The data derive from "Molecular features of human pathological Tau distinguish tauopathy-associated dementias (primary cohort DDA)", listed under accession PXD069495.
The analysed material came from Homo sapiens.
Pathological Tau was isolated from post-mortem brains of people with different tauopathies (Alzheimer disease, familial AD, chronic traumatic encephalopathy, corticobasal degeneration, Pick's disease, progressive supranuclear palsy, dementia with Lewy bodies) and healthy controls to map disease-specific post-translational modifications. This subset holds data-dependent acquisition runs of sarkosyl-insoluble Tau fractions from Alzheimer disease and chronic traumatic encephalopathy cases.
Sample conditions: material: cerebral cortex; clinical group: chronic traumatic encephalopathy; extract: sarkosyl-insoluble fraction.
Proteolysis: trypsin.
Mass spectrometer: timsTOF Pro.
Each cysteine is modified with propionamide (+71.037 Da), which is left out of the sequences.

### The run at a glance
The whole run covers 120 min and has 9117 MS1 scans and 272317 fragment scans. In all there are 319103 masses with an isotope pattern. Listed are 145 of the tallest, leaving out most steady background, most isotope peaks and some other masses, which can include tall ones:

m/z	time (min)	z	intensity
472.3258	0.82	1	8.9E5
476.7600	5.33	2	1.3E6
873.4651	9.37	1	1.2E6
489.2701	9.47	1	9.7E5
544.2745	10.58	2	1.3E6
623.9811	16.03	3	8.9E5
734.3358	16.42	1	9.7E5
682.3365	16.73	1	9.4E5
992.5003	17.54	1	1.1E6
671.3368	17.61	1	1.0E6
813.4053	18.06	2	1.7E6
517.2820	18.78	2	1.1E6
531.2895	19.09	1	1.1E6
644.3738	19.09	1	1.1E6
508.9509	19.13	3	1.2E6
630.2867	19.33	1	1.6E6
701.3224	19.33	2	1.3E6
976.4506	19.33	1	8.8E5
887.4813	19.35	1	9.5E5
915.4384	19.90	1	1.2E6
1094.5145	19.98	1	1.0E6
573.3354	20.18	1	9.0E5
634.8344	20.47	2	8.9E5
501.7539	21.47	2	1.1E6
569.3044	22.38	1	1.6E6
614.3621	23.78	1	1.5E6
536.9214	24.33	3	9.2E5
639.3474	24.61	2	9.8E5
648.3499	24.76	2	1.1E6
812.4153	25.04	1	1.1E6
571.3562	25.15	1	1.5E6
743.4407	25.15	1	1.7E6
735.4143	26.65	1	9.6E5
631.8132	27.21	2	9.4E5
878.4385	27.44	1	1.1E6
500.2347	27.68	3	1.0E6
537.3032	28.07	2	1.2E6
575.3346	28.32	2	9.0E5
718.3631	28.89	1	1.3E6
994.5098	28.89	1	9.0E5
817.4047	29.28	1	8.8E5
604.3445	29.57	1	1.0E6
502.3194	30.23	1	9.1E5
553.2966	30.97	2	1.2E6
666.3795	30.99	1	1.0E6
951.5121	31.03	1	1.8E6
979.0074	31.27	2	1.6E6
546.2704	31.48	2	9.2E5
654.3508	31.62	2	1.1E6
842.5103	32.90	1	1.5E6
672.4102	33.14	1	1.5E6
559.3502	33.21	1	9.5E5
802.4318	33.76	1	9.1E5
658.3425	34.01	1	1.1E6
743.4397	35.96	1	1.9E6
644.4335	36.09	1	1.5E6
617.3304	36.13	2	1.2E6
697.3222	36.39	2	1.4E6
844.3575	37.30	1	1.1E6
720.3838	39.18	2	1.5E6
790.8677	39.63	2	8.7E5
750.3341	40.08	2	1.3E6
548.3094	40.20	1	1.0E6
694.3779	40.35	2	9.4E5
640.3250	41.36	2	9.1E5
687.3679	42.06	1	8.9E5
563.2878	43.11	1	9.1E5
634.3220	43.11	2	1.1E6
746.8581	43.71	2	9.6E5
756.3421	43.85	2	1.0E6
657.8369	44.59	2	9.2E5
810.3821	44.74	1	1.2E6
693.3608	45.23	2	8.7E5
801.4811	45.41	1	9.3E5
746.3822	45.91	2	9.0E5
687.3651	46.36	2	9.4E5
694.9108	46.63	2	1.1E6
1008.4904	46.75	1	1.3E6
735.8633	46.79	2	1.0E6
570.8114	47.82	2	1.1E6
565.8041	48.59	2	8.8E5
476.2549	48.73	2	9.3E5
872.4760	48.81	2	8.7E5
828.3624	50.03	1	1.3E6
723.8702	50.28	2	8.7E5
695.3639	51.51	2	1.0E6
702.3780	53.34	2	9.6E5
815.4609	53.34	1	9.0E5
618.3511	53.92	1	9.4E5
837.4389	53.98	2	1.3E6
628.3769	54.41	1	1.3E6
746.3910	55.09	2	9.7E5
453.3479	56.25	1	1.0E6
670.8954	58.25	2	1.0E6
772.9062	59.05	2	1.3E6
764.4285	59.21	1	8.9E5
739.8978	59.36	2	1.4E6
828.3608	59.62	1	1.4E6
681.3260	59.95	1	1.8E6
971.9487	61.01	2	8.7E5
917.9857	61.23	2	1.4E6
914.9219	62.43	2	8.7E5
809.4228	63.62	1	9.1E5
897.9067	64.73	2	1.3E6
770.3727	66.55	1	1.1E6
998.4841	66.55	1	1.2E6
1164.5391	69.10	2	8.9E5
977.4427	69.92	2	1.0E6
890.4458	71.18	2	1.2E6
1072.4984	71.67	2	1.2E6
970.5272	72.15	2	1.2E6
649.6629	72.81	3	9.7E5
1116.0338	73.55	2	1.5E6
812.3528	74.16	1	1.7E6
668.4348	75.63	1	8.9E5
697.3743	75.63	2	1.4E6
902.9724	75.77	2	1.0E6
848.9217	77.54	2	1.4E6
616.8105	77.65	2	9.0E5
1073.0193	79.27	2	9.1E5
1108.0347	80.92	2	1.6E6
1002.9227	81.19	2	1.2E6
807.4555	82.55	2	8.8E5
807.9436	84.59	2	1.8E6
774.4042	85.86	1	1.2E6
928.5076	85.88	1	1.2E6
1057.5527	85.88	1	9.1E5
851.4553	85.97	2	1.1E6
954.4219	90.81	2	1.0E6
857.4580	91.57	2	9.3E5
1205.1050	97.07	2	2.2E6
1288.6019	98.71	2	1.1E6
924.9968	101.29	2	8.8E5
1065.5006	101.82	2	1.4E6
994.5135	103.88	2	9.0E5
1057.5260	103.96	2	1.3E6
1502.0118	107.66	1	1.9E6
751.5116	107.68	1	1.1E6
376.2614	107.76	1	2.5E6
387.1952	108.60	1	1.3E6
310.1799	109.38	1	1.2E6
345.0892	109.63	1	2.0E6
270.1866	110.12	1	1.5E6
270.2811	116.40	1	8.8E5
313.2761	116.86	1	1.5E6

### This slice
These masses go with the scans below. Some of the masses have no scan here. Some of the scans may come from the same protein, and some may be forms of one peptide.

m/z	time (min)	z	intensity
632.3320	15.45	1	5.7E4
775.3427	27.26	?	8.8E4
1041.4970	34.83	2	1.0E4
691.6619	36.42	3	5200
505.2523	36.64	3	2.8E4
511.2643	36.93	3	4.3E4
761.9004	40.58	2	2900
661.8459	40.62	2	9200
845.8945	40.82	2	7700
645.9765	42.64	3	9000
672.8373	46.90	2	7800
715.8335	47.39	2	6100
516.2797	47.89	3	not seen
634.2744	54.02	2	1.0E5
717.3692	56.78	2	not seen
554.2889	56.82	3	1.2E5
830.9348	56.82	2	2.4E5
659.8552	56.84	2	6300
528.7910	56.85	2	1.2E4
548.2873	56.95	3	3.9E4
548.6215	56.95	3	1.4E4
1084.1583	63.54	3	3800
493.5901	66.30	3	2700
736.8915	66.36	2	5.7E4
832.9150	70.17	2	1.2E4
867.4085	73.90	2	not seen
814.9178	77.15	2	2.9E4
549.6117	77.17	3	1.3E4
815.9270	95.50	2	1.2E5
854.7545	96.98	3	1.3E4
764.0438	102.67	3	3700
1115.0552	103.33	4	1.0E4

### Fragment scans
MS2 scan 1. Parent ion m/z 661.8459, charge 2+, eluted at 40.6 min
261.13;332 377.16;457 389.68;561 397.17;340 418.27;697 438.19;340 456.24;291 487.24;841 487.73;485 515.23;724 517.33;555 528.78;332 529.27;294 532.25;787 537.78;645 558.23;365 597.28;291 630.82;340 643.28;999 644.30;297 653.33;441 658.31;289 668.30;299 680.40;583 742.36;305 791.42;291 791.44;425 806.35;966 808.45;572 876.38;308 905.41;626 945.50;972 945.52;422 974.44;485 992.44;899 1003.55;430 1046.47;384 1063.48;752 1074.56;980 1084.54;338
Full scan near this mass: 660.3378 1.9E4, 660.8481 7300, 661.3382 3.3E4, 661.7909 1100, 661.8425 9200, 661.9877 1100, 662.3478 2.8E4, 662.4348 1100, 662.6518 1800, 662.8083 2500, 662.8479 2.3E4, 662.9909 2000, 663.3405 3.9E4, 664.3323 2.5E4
Peptide: TFEHQYVSAIK
Reliability: secure, 99%
Runners-up: n/a
From: Guanine nucleotide-binding protein subunit alpha-11 (GNA11, P29992)
Assignments:
418.27,y4
487.73,b8-18^2
515.23,b4
517.33,y5
528.78,y9-18^2
529.27,y9-17^2
532.25,b9^2
537.78,y9^2
558.23,int EHQY
643.28,b5
653.33,parent-17^2
680.40,y6
791.42,y7-17
806.35,b6
808.45,y7
905.41,b7
945.52,y8
974.44,b8-18
992.44,b8
1046.47,b9-17
1063.48,b9
1074.56,y9

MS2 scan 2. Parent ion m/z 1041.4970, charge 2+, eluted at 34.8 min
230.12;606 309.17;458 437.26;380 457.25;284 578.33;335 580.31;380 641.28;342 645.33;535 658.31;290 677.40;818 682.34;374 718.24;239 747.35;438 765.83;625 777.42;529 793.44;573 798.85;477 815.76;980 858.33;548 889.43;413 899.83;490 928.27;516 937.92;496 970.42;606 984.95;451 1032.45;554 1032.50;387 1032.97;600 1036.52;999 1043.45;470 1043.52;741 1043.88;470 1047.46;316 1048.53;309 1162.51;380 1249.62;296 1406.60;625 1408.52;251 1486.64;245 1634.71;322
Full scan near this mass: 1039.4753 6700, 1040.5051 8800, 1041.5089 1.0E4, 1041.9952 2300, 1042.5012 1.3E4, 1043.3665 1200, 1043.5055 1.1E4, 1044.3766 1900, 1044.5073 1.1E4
Peptide: LHVVEVNEDGTEDTSQPGR
Reliability: probable, 90%
Runners-up: n/a
From: T-box brain protein 1 (TBR1, Q16650)
Assignments:
457.25,y4
578.33,b5
645.33,y6
677.40,b6
984.95,y18^2
1032.50,parent-18^2
1032.97,parent-17^2
1047.46,y10
1162.51,y11
1486.64,y14-18

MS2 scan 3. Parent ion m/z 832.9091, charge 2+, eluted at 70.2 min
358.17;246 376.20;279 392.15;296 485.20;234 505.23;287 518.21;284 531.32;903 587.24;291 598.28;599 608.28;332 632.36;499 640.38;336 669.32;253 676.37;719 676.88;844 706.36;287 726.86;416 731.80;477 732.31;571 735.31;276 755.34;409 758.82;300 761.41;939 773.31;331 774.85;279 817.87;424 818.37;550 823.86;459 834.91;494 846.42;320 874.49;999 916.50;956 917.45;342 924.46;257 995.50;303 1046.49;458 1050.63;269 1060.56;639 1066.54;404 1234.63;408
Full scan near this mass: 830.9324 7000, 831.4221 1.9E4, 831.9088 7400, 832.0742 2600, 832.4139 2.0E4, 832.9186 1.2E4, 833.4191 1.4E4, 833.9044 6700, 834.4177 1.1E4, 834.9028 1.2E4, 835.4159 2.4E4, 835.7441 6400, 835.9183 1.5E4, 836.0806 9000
Peptide: DLSDSSWIETPSSIK
Reliability: secure, 99%
Runners-up: n/a
From: T-box brain protein 1 (TBR1, Q16650)
Assignments:
518.21,b5
531.32,y5
587.24,b6-18
632.36,y6
761.41,y7
773.31,b7-18
874.49,y8
1060.56,y9
1234.63,y11

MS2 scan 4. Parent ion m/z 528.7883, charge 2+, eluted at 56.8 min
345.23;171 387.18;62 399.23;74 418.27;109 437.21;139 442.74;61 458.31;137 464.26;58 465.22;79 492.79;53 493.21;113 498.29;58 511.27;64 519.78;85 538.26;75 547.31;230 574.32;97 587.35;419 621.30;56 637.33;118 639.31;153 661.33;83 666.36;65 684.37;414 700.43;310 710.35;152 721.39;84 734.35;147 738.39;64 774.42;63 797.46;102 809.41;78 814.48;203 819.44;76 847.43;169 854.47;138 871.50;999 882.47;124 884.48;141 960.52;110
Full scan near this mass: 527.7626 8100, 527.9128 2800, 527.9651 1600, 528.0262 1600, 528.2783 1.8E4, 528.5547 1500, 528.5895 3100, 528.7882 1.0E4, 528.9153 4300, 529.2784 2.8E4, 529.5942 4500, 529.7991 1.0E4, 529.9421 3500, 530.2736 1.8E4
Peptide: ATSIHEAVTK
Reliability: secure, 99%
Runners-up: n/a
From: Aspartate aminotransferase, cytoplasmic (GOT1, P17174)
Assignments:
399.23,y7^2
418.27,y4
437.21,int HEAV
442.74,y8^2
519.78,parent-18^2
547.31,y5
621.30,b6-18
639.31,b6
666.36,y6-18
684.37,y6
710.35,b7
797.46,y7
809.41,b8
884.48,y8

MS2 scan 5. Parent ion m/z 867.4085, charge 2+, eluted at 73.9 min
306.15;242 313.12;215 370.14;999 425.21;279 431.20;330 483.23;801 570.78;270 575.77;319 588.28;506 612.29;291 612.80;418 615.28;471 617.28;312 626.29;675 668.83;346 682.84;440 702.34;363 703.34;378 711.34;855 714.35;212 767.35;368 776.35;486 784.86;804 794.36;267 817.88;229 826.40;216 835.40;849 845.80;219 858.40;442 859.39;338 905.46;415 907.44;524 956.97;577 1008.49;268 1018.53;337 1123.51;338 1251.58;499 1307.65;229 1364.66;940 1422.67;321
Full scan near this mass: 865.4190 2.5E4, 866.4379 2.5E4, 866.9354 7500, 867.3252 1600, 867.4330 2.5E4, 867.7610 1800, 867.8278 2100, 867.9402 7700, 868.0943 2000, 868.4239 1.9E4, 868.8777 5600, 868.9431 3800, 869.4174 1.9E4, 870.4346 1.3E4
Peptide: TPGTWNHITDQIGM(ox)F
Reliability: secure, 99%
Runners-up: n/a
From: Aspartate aminotransferase, cytoplasmic (GOT1, P17174)
Assignments:
306.15,y3-64
313.12,y2
370.14,y3
483.23,y4
617.28,b11-18^2
626.29,b11^2
682.84,b12^2
702.34,b13-18^2
711.34,b13^2
776.35,b7-18
784.86,b14^2
794.36,b7
835.40,parent-64^2
858.40,parent-18^2
907.44,b8
1008.49,b9
1123.51,b10
1251.58,b11
1364.66,b12

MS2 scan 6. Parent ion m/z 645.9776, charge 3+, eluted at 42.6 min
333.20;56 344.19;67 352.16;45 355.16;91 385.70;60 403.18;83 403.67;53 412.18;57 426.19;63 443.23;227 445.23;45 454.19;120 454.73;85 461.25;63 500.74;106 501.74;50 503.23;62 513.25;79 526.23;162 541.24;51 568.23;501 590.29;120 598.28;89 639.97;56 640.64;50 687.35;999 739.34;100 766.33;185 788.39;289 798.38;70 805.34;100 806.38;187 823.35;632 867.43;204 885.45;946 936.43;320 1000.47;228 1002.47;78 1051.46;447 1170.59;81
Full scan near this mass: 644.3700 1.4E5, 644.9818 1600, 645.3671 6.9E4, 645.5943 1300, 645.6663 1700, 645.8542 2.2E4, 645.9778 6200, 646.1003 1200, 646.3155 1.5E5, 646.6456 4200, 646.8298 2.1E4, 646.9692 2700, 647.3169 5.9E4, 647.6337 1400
Peptide: ACAHNPTGIDPTPEQWK
Reliability: secure, 99%
Runners-up: n/a
From: Aspartate aminotransferase, cytoplasmic (GOT1, P17174)
Assignments:
333.20,y2
385.70,y6-18^2
403.18,b8-18^2
412.18,b8^2
426.19,a4
443.23,y7^2
454.19,b4
461.25,y3
500.74,y8^2
526.23,b10^2
541.24,int PEQW
568.23,b5
590.29,y4
639.97,parent-18^3
687.35,y5
739.34,int PTPEQW
766.33,b7
788.39,y6
805.34,b8-18
823.35,b8
867.43,y7-18
885.45,y7
936.43,b9
1000.47,y8
1051.46,b10
1170.59,y10

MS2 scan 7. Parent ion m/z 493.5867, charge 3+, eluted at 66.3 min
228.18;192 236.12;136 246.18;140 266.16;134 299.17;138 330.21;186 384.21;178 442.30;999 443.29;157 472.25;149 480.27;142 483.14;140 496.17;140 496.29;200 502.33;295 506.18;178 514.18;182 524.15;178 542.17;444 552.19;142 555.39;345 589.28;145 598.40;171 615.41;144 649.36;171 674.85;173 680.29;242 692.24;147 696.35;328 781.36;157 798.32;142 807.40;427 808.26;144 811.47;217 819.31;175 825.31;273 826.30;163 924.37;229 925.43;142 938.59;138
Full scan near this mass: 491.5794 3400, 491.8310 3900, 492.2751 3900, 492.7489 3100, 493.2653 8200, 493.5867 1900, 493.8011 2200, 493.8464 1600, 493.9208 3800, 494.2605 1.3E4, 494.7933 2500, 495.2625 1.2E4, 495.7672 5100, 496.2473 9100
Peptide: DDCHPWVLPVVK
Reliability: favoured, 80%
Runners-up: n/a
From: Aspartate aminotransferase, cytoplasmic (GOT1, P17174), if the peptide is right
Assignments:
246.18,y2
442.30,y4
514.18,a4
524.15,b4-18
542.17,b4
555.39,y5
825.31,b6
924.37,b7

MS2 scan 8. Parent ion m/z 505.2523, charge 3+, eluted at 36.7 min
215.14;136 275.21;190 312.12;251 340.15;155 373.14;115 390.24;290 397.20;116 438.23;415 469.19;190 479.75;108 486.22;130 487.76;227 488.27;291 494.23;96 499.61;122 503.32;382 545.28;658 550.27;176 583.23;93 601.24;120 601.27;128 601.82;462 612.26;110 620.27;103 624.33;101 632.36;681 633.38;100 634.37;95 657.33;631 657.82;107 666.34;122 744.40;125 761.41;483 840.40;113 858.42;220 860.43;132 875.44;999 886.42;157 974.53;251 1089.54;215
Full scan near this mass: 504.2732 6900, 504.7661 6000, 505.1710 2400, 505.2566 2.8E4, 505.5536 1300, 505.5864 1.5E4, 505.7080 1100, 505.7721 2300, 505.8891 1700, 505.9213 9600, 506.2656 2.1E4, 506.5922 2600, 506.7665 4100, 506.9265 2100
Peptide: EAE(-h2o)LDVNEELDKK
Reliability: uncertain, 50%
Runners-up: E(-h2o)AELDVNEELDKK - outside chance, 35%
From: Platelet-activating factor acetylhydrolase IB subunit beta (PAFAH1B1, P43034)
Assignments (first sequence):
275.21,y2
312.12,b3
340.15,int E(-h2o)LD
373.14,int NEE
390.24,y3
438.23,y7^2
487.76,y8^2
503.32,y4
545.28,y9^2
601.82,y10^2
632.36,y5
657.33,y11^2
761.41,y6
858.42,y7-17
875.44,y7
974.53,y8
1089.54,y9

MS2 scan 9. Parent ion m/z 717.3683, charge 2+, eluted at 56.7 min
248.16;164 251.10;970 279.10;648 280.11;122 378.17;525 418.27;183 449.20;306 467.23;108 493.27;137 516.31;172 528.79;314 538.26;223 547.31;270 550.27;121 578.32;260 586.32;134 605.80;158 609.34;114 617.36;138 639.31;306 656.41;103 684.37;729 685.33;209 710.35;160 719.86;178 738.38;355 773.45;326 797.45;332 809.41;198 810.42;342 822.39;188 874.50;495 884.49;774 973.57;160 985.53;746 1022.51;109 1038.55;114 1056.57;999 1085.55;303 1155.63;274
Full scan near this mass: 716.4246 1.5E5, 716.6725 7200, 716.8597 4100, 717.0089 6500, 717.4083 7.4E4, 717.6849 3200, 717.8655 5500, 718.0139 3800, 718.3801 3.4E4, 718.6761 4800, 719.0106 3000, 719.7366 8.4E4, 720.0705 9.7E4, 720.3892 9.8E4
Relative to scan 4, the neutral mass is about 377.16 Da heavier. Shared peaks include that scan's y4, y5, y6, y7 and y8.
Peptide: DYVATSIHEAVTK
Reliability: secure, 99%
Runners-up: n/a
From: Aspartate aminotransferase, cytoplasmic (GOT1, P17174)
Assignments:
248.16,y2
251.10,a2
279.10,b2
378.17,b3
418.27,y4
449.20,b4
467.23,int SIHE
493.27,y9^2
528.79,y10^2
547.31,y5
578.32,y11^2
684.37,y6
797.45,y7
884.49,y8
985.53,y9
1038.55,y10-18
1056.57,y10
1155.63,y11

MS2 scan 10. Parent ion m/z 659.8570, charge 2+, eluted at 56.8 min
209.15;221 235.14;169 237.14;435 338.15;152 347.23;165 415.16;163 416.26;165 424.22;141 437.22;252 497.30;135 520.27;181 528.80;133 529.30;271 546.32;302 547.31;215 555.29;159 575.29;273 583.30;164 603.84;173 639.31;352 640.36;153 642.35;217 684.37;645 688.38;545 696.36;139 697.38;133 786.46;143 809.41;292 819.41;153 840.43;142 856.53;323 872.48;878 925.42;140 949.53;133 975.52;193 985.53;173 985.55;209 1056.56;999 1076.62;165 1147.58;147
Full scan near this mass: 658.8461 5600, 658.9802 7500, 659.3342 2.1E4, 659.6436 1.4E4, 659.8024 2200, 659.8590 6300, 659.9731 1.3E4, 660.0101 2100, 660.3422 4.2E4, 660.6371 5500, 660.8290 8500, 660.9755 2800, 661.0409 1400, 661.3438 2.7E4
Relative to scan 9, the neutral mass is about 115.02 Da lighter. Shared peaks include scan 9's y5, y6, y9 and y10.
Peptide: YVATSIHEAVTK
Reliability: favoured, 70%
Runners-up: n/a
From: Aspartate aminotransferase, cytoplasmic (GOT1, P17174), if the peptide is right
Assignments:
235.14,a2
347.23,y3
437.22,int HEAV
520.27,y10-17^2
529.30,y5-18
547.31,y5
684.37,y6
985.53,y9
1056.56,y10

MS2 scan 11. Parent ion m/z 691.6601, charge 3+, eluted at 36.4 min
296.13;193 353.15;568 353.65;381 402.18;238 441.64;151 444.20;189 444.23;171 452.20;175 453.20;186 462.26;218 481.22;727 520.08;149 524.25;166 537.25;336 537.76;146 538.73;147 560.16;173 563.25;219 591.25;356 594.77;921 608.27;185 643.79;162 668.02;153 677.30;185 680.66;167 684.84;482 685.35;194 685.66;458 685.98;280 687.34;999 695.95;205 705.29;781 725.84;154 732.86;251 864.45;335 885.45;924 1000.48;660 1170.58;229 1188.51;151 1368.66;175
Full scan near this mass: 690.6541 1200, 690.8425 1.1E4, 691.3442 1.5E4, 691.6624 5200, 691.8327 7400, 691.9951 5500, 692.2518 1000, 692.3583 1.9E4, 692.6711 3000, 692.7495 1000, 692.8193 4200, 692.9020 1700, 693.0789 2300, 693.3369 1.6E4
Compared with scan 6, this peptide measures about 137.05 Da heavier. Recurring here: that scan's y5, y7, y8 and y10. Moved by the same mass, divided by the ion's charge: scan 6's b4 to 591.25 (b5 here), b5 to 705.29 (b6 here), b10 to 1188.51 (b11 here), b10^2 to 594.77 (b11^2 here).
Peptide: HACAHNPTGIDPTPEQWK
Reliability: probable, 90%
Runners-up: n/a
From: Aspartate aminotransferase, cytoplasmic (GOT1, P17174)
Assignments:
296.13,b5^2
353.15,b6^2
444.23,y3-17
452.20,b8^2
537.25,b10^2
591.25,b5
594.77,b11^2
677.30,a6
684.84,y12^2
685.66,parent-18^3
685.98,parent-17^3
687.34,y5
705.29,b6
732.86,y13-18^2
885.45,y7
1000.48,y8
1170.58,y10
1188.51,b11
1368.66,y12

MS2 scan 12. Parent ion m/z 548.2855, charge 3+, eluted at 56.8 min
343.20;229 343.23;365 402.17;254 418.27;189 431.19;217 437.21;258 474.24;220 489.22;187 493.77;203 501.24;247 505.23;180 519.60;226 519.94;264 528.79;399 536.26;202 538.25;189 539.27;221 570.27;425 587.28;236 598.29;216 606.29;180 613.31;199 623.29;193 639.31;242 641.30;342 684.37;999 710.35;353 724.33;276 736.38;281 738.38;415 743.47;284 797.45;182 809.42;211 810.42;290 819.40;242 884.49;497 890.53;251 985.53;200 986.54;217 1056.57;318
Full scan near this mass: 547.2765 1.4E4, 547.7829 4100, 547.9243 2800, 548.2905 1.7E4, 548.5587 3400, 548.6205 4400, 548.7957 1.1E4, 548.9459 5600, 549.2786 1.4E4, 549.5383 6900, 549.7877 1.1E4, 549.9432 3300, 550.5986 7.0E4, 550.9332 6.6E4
Peptide: NLD(-h2o)YVATSIHEAVTK
Reliability: outside chance, 35%
Runners-up: n/a
From: Aspartate aminotransferase, cytoplasmic (GOT1, P17174), if the peptide is right
Assignments:
418.27,y4
431.19,int D(-h2o)YVA
437.21,int HEAV
528.79,y10^2
587.28,b5
613.31,b11^2
641.30,b6-17
684.37,y6
797.45,y7
884.49,y8
985.53,y9
986.54,y9 13C
1056.57,y10

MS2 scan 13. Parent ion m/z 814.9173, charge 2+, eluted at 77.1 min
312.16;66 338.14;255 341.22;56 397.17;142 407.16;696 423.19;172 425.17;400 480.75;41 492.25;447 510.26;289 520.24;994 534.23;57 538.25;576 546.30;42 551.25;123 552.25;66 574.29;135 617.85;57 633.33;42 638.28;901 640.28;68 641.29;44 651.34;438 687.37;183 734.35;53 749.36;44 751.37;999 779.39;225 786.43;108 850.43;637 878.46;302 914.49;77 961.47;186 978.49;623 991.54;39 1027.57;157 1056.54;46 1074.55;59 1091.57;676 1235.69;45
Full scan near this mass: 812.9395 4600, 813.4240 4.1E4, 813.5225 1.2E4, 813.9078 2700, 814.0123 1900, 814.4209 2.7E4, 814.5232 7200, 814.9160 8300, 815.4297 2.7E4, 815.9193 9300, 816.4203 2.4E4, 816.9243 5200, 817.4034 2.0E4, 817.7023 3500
Peptide: (pyro)-EPESILQVLSQM(ox)EK
Reliability: favoured, 75%
Runners-up: n/a
From: Aspartate aminotransferase, cytoplasmic (GOT1, P17174), if the peptide is right
Assignments:
338.14,b3
341.22,int LQV
397.17,a4
407.16,b4-18
423.19,y3
425.17,b4
480.75,y8-18^2
510.26,a5
520.24,b5-18
534.23,y4-17
538.25,b5
546.30,y9^2
551.25,y4
574.29,y5-64
633.33,b6-18
638.28,y5
651.34,b6
687.37,y6-64
734.35,y6-17
751.37,y6
779.39,b7
786.43,y7-64
850.43,y7
878.46,b8
914.49,y8-64
961.47,y8-17
978.49,y8
991.54,b9
1074.55,y9-17
1091.57,y9

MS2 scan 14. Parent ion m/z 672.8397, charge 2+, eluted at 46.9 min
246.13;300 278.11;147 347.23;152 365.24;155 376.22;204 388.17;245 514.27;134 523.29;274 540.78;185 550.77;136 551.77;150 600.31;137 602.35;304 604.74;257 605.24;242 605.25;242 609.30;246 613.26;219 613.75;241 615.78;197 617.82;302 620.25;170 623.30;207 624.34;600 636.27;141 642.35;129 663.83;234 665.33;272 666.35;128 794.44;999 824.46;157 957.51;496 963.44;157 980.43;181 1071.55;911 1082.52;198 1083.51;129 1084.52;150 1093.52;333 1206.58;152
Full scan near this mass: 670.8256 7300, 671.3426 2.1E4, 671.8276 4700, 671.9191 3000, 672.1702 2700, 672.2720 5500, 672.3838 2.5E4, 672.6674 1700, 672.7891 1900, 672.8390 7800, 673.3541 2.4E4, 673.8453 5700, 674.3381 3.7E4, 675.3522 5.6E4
Peptide: VCNYGLTFTQK
Reliability: secure, 99%
Runners-up: n/a
From: Non-selective voltage-gated ion channel VDAC3 (VDAC3, Q9Y277)
Assignments:
246.13,a2
278.11,int NY
376.22,y3
388.17,b3
523.29,y4
623.30,y10^2
624.34,y5
663.83,parent-18^2
794.44,y7
957.51,y8
1071.55,y9

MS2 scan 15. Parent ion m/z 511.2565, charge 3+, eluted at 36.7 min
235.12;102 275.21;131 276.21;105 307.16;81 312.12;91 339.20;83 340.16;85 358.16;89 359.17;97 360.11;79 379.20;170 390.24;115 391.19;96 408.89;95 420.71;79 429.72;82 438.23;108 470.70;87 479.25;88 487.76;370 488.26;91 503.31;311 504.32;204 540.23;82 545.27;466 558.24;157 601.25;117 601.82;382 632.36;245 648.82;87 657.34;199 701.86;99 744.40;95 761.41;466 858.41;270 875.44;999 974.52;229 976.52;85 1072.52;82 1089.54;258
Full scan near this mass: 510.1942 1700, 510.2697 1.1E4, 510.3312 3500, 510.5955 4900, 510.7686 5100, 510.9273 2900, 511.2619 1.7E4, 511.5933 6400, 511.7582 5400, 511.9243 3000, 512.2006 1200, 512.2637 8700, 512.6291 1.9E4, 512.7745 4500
Peptide: EAELDVNEELDKK
Reliability: secure, 99%
Runners-up: n/a
From: Platelet-activating factor acetylhydrolase IB subunit beta (PAFAH1B1, P43034)
Assignments:
275.21,y2
312.12,b3-18
358.16,int ELD
390.24,y3
429.72,y7-17^2
438.23,y7^2
479.25,y8-17^2
487.76,y8^2
503.31,y4
540.23,b5-18
545.27,y9^2
558.24,b5
601.82,y10^2
632.36,y5
657.34,y11-18^2
701.86,y12^2
761.41,y6
858.41,y7-17
875.44,y7
974.52,y8
1072.52,y9-17
1089.54,y9

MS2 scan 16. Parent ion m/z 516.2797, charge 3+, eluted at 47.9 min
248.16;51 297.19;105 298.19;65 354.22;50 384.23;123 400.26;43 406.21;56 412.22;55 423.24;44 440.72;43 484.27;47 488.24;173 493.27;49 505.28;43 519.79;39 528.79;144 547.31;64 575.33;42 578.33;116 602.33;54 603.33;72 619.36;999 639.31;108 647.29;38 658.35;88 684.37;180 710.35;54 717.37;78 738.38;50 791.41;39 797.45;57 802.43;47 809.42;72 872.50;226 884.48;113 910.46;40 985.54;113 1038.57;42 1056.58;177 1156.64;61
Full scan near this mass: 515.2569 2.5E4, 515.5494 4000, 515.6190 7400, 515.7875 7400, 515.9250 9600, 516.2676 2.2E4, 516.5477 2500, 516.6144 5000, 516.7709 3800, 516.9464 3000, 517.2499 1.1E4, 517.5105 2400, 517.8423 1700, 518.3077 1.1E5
Relative to scan 9, this peptide measures about 113.10 Da heavier. Recurring here: scan 9's y6, y7, y8, y9, y9^2, y10, y10^2 and y11^2.
Peptide: LDYVATSIHEAVTK
Reliability: secure, 99%
Runners-up: n/a
From: Aspartate aminotransferase, cytoplasmic (GOT1, P17174)
Assignments:
248.16,y2
400.26,y4-18
484.27,y9-18^2
493.27,y9^2
519.79,y10-18^2
528.79,y10^2
547.31,y5
578.33,y11^2
684.37,y6
717.37,y13^2
797.45,y7
884.48,y8
985.54,y9
1038.57,y10-18
1056.58,y10

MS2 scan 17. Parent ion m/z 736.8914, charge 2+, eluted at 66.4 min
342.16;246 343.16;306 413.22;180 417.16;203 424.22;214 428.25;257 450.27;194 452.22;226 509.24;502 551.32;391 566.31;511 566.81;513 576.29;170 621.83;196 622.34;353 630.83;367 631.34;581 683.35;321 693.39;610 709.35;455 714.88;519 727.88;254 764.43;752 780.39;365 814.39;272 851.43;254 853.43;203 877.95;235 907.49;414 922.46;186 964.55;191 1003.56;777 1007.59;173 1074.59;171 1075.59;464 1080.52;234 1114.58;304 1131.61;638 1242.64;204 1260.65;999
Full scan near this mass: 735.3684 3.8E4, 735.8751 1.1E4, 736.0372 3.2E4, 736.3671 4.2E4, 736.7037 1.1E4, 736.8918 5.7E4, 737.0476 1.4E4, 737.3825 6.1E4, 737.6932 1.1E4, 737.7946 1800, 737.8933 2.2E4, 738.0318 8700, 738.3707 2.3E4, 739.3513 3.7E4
Peptide: EPPVKANGLPAGPEP
Reliability: uncertain, 50%
Runners-up: n/a
From: Pleckstrin homology domain-containing family A member 6 (PLEKHA6, Q9Y2H5), if the peptide is right
Assignments:
342.16,y3
452.22,y5-18
551.32,b5
566.31,b12^2
566.81,y12-17^2
622.34,b6
727.88,parent-18^2
851.43,y9
922.46,y10
1003.56,b10
1074.59,b11
1114.58,b12-17
1131.61,b12

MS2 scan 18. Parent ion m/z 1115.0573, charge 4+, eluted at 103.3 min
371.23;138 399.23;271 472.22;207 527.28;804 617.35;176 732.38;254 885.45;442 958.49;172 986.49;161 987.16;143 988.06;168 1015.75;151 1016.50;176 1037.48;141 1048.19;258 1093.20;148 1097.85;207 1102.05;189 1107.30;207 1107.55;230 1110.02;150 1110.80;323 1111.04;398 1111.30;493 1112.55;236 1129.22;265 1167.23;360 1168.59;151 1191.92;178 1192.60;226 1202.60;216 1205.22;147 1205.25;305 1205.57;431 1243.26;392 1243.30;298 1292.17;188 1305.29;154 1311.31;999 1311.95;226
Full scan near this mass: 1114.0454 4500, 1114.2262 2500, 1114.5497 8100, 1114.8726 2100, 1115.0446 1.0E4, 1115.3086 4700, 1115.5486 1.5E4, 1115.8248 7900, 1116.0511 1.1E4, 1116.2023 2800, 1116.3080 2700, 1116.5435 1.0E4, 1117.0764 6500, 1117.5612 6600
Peptide: GLDLQGFLNDLENAPEFSIVVLHACAHNPTGIDPTPEQWK
Reliability: uncertain, 60%
Runners-up: n/a
From: Aspartate aminotransferase, cytoplasmic (GOT1, P17174), if the peptide is right
Assignments:
371.23,a4
399.23,b4
527.28,b5
885.45,y7
958.49,b9
986.49,y26^3
1048.19,y28^3
1110.80,parent-17^4
1111.04,parent-17^4 13C
1167.23,y31^3
1192.60,y21^2
1205.25,y32^3

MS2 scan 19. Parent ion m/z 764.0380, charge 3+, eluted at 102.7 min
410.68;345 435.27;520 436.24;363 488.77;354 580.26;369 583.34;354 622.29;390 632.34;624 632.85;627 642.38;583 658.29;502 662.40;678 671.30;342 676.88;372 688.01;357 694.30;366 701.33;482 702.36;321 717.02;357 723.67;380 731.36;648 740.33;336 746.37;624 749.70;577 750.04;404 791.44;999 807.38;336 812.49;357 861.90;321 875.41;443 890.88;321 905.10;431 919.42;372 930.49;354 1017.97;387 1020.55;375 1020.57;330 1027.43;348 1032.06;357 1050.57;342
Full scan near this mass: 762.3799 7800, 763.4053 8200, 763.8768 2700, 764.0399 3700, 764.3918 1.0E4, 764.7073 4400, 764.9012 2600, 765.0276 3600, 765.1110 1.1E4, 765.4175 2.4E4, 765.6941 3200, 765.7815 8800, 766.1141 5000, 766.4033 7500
Peptide: VPTTGIIEYPFDLENIIFR and an iron(III) ion in place of three protons (+52.911 Da), position not fixed by the fragments
Reliability: uncertain, 40%
Runners-up: n/a
From: Guanine nucleotide-binding protein subunit alpha-11 (GNA11, P29992) (or a close relative), if the peptide is right
Assignments:
435.27,y3
632.34,y10^2
662.40,y5
791.44,y6
1027.43,b9

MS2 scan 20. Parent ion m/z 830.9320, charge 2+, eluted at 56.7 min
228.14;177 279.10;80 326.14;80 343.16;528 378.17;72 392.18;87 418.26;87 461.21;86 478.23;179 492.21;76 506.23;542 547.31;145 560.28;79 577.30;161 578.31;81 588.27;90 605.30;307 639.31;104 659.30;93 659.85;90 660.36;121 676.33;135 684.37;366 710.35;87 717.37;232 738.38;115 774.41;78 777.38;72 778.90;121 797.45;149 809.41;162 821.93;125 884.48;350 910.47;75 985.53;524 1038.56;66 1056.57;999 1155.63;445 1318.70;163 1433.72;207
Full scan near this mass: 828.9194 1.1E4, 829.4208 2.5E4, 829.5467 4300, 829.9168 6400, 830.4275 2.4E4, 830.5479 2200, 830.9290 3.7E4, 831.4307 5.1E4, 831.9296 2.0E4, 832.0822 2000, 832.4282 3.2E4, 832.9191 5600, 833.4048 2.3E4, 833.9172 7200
Against scan 16, the neutral mass is about 114.03 Da heavier. The peaks in common include scan 16's y5, y6, y7, y8, y9, y10 and y13^2.
Peptide: NLDYVATSIHEAVTK
Reliability: secure, 99%
Runners-up: n/a
From: Aspartate aminotransferase, cytoplasmic (GOT1, P17174)
Assignments:
228.14,b2
326.14,b3-17
343.16,b3
378.17,int DYV
392.18,int LDY
418.26,y4
478.23,a4
506.23,b4
547.31,y5
577.30,a5
588.27,b5-17
605.30,b5
659.30,b6-17
659.85,y12^2
660.36,y12^2 13C
676.33,b6
684.37,y6
717.37,y13^2
777.38,b7
797.45,y7
821.93,parent-18^2
884.48,y8
985.53,y9
1038.56,y10-18
1056.57,y10
1155.63,y11
1318.70,y12
1433.72,y13

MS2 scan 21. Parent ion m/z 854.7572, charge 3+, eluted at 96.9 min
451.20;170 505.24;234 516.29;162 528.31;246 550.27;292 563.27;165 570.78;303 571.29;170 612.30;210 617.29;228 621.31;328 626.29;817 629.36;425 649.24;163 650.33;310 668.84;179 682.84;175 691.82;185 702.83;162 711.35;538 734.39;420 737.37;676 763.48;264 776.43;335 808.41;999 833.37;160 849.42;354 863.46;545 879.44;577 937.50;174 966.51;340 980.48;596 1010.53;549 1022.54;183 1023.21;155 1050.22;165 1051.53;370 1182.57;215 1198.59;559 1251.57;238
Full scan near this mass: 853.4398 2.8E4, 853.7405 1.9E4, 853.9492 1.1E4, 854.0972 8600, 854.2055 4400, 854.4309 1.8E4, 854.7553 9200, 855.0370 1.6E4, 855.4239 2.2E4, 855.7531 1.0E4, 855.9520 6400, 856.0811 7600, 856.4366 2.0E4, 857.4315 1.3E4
Compared with scan 5, this peptide measures about 828.45 Da heavier. Recurring here: that scan's b11, b11^2, b12^2 and b13^2. Moved by the same mass: that scan's y3 to 1198.59 (y11 here).
Peptide: TPGTWNHITDQIGMFSFTGLNPK
Reliability: probable, 90%
Runners-up: n/a
From: Aspartate aminotransferase, cytoplasmic (GOT1, P17174)
Assignments:
528.31,y5
571.29,y10^2
617.29,b11-18^2
626.29,b11^2
629.36,y6
682.84,b12^2
702.83,b13-17^2
711.35,b13^2
776.43,y7
863.46,y8
1010.53,y9
1182.57,y21^2
1198.59,y11
1251.57,b11
Looks chimeric with: LCYVALDFEQEMATAASSSSLEK/3 at m/z 855.40, with b3 451.20, b4 550.27, b5 621.31, y6 650.33, b6 734.39, y7 737.37, y8 808.41, b7 849.42, y9 879.44, y10 980.48, y11 1051.53

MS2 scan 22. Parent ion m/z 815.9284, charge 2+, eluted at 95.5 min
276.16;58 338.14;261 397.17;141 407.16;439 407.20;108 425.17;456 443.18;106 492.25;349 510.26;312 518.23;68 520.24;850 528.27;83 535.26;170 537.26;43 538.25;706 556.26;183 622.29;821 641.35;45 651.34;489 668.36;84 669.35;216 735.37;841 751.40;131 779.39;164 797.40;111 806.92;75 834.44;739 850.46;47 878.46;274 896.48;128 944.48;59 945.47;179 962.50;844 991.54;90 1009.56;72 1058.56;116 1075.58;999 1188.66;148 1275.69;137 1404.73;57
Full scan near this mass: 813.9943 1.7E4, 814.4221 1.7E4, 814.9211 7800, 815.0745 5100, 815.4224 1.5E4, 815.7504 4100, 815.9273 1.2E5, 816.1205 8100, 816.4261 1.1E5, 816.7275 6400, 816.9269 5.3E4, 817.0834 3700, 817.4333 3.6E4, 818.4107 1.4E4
Peptide: EPESILQVLSQMEK
Reliability: secure, 99%
Runners-up: n/a
From: Aspartate aminotransferase, cytoplasmic (GOT1, P17174)
Assignments:
276.16,y2
338.14,b3-18
407.20,y3
425.17,b4-18
443.18,b4
518.23,y4-17
528.27,a5
535.26,y4
538.25,b5-18
556.26,b5
622.29,y5
641.35,a6
651.34,b6-18
668.36,int PESILQ
669.35,b6
735.37,y6
751.40,y13^2
779.39,b7-18
797.40,b7
806.92,parent-18^2
834.44,y7
878.46,b8-18
896.48,b8
944.48,y8-18
945.47,y8-17
962.50,y8
991.54,b9-18
1009.56,b9
1058.56,y9-17
1075.58,y9
1188.66,y10
1275.69,y11
1404.73,y12

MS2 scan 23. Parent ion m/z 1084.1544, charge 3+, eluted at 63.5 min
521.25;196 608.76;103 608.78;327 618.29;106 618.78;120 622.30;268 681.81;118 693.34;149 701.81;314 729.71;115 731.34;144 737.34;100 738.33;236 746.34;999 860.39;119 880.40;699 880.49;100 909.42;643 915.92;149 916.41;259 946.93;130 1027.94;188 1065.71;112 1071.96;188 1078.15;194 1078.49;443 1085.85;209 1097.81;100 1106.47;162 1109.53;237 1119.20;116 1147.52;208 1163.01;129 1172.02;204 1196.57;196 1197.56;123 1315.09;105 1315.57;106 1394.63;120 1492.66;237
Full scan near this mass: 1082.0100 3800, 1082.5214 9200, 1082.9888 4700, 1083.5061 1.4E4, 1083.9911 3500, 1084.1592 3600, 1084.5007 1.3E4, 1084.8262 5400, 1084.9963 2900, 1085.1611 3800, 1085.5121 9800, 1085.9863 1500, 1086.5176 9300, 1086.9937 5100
Peptide: EHEHVVECISWAPESSYSSISEATGSETK
Reliability: probable, 90%
Runners-up: n/a
From: Platelet-activating factor acetylhydrolase IB subunit beta (PAFAH1B1, P43034)
Assignments:
521.25,y5
608.78,b10-18^2
622.30,y6
693.34,y7
701.81,b11-18^2
731.34,b6
737.34,b12-18^2
746.34,b12^2
860.39,b7
880.40,y17^2
909.42,y9
915.92,y18^2
916.41,y18^2 13C
1027.94,b17^2
1078.15,parent-18^3
1078.49,parent-17^3
1109.53,y11
1147.52,b9
1196.57,y12
1315.09,b23^2
1492.66,y27^2

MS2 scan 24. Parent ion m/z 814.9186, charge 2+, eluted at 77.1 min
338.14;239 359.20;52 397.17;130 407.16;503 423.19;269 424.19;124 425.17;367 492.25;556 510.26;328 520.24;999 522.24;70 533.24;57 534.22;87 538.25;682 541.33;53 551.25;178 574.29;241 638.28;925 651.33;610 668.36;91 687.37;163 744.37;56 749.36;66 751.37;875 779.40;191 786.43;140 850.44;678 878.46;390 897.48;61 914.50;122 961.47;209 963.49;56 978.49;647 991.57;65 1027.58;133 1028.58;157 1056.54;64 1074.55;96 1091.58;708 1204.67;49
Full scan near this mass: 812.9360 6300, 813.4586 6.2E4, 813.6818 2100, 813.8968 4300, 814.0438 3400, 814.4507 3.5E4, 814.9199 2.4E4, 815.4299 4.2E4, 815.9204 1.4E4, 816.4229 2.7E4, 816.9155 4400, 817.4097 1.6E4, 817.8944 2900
Peptide: (pyro)-EPESILQVLSQM(ox)EK
Reliability: favoured, 75%
Runners-up: n/a
From: Aspartate aminotransferase, cytoplasmic (GOT1, P17174), if the peptide is right
Assignments:
338.14,b3
397.17,a4
407.16,b4-18
423.19,y3
425.17,b4
510.26,a5
520.24,b5-18
533.24,y4-18
534.22,y4-17
538.25,b5
551.25,y4
574.29,y5-64
638.28,y5
651.33,b6
668.36,int PESILQ
687.37,y6-64
751.37,y6
779.40,b7
850.44,y7
878.46,b8
914.50,y8-64
961.47,y8-17
978.49,y8
991.57,b9
1027.58,y9-64
1028.58,y9-64 13C
1074.55,y9-17
1091.58,y9
1204.67,y10

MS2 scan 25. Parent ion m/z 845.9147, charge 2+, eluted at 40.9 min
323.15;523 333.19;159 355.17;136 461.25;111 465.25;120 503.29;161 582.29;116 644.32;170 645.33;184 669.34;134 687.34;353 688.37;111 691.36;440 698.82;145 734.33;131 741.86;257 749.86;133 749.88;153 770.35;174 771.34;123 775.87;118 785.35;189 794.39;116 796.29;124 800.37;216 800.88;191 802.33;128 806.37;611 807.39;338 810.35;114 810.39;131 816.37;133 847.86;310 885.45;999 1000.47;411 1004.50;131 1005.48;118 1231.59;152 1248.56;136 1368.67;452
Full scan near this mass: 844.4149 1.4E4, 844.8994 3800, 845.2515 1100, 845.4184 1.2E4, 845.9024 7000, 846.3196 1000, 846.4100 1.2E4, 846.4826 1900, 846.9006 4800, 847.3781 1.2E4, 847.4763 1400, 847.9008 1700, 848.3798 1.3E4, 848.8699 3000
Relative to scan 6, this peptide measures about 245.10 Da lighter. The peaks in common include that scan's y2, y3, y5, y7 and y8. Moved by the same mass: scan 6's b10 to 806.37 (b8 here).
Peptide: AHNPTGIDPTPEQWK
Reliability: secure, 99%
Runners-up: n/a
From: Aspartate aminotransferase, cytoplasmic (GOT1, P17174)
Assignments:
323.15,b3
333.19,y2
461.25,y3
669.34,y5-18
687.34,y5
691.36,b7
741.86,y13^2
806.37,b8
810.39,y14^2
885.45,y7
1000.47,y8
1004.50,b10
1368.67,y12

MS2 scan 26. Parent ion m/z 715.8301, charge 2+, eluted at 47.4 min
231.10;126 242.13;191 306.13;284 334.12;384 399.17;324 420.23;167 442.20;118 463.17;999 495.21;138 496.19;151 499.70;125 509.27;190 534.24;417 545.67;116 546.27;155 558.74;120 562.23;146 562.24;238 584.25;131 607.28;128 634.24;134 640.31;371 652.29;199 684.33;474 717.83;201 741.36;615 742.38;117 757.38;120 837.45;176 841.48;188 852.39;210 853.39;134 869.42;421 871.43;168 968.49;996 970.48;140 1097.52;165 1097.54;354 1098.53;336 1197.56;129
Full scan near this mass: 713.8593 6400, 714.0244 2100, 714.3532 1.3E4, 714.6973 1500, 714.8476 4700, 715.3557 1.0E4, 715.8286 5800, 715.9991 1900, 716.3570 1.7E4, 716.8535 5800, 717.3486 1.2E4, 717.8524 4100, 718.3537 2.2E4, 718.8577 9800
Peptide: M(ox)WEVQTGYCVK
Reliability: secure, 99%
Runners-up: n/a
From: Platelet-activating factor acetylhydrolase IB subunit beta (PAFAH1B1, P43034)
Assignments:
306.13,a2
334.12,b2
399.17,b3-64
420.23,y3
463.17,b3
496.19,int TGYC
534.24,a4
562.23,b4
640.31,y5
741.36,y6
852.39,y7-17
869.42,y7
968.49,y8
1097.54,y9

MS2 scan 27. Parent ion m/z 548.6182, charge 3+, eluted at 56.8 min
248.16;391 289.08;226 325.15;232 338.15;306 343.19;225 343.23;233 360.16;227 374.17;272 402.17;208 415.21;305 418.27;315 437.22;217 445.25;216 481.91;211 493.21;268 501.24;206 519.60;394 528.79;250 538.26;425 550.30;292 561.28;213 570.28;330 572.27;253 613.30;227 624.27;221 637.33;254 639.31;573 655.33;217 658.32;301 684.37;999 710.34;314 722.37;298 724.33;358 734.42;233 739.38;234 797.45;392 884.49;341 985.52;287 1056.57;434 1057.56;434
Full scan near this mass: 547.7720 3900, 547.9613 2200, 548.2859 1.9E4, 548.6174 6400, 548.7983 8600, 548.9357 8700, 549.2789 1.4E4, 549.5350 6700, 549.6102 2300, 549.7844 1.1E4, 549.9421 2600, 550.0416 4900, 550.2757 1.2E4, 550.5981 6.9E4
Against scan 20, this peptide measures about 17.02 Da lighter. Shared peaks include scan 20's y4, y6, y7, y8, y9 and y10.
Peptide: N(-nh3)LDYVATSIHEAVTK
Reliability: favoured, 70%
Runners-up: n/a
From: Aspartate aminotransferase, cytoplasmic (GOT1, P17174), if the peptide is right
Assignments:
248.16,y2
338.15,int HEA
418.27,y4
437.22,int HEAV
528.79,y10^2
684.37,y6
797.45,y7
884.49,y8
985.52,y9
1056.57,y10

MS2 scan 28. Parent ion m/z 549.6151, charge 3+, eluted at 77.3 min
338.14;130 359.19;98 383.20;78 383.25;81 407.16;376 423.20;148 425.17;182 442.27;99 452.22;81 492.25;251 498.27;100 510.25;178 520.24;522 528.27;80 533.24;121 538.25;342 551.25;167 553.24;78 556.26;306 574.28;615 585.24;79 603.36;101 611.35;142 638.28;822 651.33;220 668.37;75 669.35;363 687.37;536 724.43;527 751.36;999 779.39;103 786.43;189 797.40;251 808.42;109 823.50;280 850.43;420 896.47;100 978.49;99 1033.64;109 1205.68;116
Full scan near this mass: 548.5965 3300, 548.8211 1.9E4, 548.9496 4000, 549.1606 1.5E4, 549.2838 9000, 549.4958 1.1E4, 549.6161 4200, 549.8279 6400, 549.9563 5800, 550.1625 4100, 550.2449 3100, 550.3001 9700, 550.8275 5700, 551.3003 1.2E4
Against scan 22, this peptide measures about 15.98 Da heavier. The peaks in common include scan 22's b5, b6, b7 and b8. Moved by the same mass: that scan's y4 to 551.25, y5 to 638.28, y6 to 751.36, y7 to 850.43, y8 to 978.49.
Peptide: EPESILQVLSQM(ox)EK
Reliability: secure, 99%
Runners-up: n/a
From: Aspartate aminotransferase, cytoplasmic (GOT1, P17174)
Assignments:
338.14,b3-18
359.19,y3-64
423.20,y3
425.17,b4-18
442.27,int SILQ
528.27,a5
533.24,y4-18
538.25,b5-18
551.25,y4
556.26,b5
574.28,y5-64
638.28,y5
651.33,b6-18
668.37,int PESILQ
669.35,b6
687.37,y6-64
751.36,y6
779.39,b7-18
786.43,y7-64
797.40,b7
850.43,y7
896.47,b8
978.49,y8

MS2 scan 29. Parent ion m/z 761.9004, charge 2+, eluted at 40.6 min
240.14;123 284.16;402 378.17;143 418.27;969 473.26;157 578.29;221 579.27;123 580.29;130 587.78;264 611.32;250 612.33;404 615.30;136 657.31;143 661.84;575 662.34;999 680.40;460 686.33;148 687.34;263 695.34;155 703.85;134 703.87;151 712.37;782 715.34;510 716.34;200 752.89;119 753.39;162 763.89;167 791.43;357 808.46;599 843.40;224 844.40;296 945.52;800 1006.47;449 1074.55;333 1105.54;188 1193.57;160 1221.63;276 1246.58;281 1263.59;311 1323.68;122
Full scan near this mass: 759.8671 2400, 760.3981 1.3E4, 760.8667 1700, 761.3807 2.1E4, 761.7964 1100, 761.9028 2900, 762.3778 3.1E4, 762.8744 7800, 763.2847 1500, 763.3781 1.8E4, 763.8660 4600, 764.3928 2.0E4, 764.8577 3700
Relative to scan 1, the neutral mass is about 200.11 Da heavier. Recurring here: that scan's y4, y6, y7, y8 and y9. Shifted by that mass: that scan's b4 to 715.34 (b6 here), b5 to 843.40 (b7 here), b6 to 1006.47 (b8 here), b7 to 1105.54 (b9 here), b9 to 1263.59 (b11 here).
Peptide: VTTFEHQYVSAIK
Reliability: secure, 99%
Runners-up: n/a
From: Guanine nucleotide-binding protein subunit alpha-11 (GNA11, P29992)
Assignments:
284.16,b3-18
378.17,int TFE
418.27,y4
473.26,y8^2
578.29,b5
587.78,b10-18^2
611.32,y10^2
661.84,y11^2
680.40,y6
687.34,a6
703.85,y12-17^2
712.37,y12^2
715.34,b6
752.89,parent-18^2
753.39,parent-17^2
791.43,y7-17
808.46,y7
843.40,b7
945.52,y8
1006.47,b8
1074.55,y9
1105.54,b9
1221.63,y10
1246.58,b11-17
1263.59,b11

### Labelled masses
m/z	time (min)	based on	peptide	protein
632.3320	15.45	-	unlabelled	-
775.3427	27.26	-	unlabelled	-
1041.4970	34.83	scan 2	LHVVEVNEDGTEDTSQPGR	TBR1
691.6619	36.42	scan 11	HACAHNPTGIDPTPEQWK	GOT1
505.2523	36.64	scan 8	EAE(-h2o)LDVNEELDKK (site uncertain)	PAFAH1B1
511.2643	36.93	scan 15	EAELDVNEELDKK	PAFAH1B1
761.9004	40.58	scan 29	VTTFEHQYVSAIK	GNA11
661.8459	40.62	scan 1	TFEHQYVSAIK	GNA11
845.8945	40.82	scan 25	AHNPTGIDPTPEQWK	GOT1
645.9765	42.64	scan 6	ACAHNPTGIDPTPEQWK	GOT1
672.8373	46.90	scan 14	VCNYGLTFTQK	VDAC3
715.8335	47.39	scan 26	M(ox)WEVQTGYCVK	PAFAH1B1
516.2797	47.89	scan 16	LDYVATSIHEAVTK	GOT1
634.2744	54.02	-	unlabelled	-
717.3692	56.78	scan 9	DYVATSIHEAVTK	GOT1
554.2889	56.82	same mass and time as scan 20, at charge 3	NLDYVATSIHEAVTK	GOT1
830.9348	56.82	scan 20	NLDYVATSIHEAVTK	GOT1
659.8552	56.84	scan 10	YVATSIHEAVTK (uncertain)	GOT1, if the peptide is right
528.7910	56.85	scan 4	ATSIHEAVTK	GOT1
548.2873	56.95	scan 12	NLD(-h2o)YVATSIHEAVTK (only a guess)	GOT1, if the peptide is right
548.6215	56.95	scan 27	N(-nh3)LDYVATSIHEAVTK (uncertain)	GOT1, if the peptide is right
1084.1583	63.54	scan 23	EHEHVVECISWAPESSYSSISEATGSETK	PAFAH1B1
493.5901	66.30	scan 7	DDCHPWVLPVVK (uncertain)	GOT1, if the peptide is right
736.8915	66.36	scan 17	EPPVKANGLPAGPEP (only a guess)	PLEKHA6, if the peptide is right
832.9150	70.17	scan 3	DLSDSSWIETPSSIK	TBR1
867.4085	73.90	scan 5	TPGTWNHITDQIGM(ox)F	GOT1
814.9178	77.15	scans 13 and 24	(pyro)-EPESILQVLSQM(ox)EK (uncertain)	GOT1, if the peptide is right
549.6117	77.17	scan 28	EPESILQVLSQM(ox)EK	GOT1
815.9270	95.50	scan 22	EPESILQVLSQMEK	GOT1
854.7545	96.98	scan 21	TPGTWNHITDQIGMFSFTGLNPK	GOT1
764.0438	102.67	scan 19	VPTTGIIEYPFDLENIIFR + an iron(III) ion in place of three protons (+52.911 Da) (site open) (only a guess)	GNA11 (or a close relative), if the peptide is right
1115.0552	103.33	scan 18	GLDLQGFLNDLENAPEFSIVVLHACAHNPTGIDPTPEQWK (uncertain)	GOT1, if the peptide is right

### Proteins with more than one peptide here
- Scans 1 and 29: 2 peptides of Guanine nucleotide-binding protein subunit alpha-11 (GNA11, P29992). These scans cover residues 121-133 of its 359 residues. Scan 19 may belong here too.
- Scans 2 and 3: 2 peptides of T-box brain protein 1 (TBR1, Q16650). These scans cover residues 337-355 and 608-622 of its 682 residues.
- Scans 4, 5, 6, 9, 11, 16, 20, 21, 22, 25 and 28: 10 peptides of Aspartate aminotransferase, cytoplasmic (GOT1, P17174). These scans cover residues 190-207, 277-290, 347-369 and 397-411 of its 413 residues. Scans 7, 10, 12, 13, 18, 24 and 27 may belong here too.
- Scans 8, 15, 23 and 26: 3 peptides of Platelet-activating factor acetylhydrolase IB subunit beta (PAFAH1B1, P43034). These scans cover residues 34-46, 218-228 and 274-302 of its 410 residues.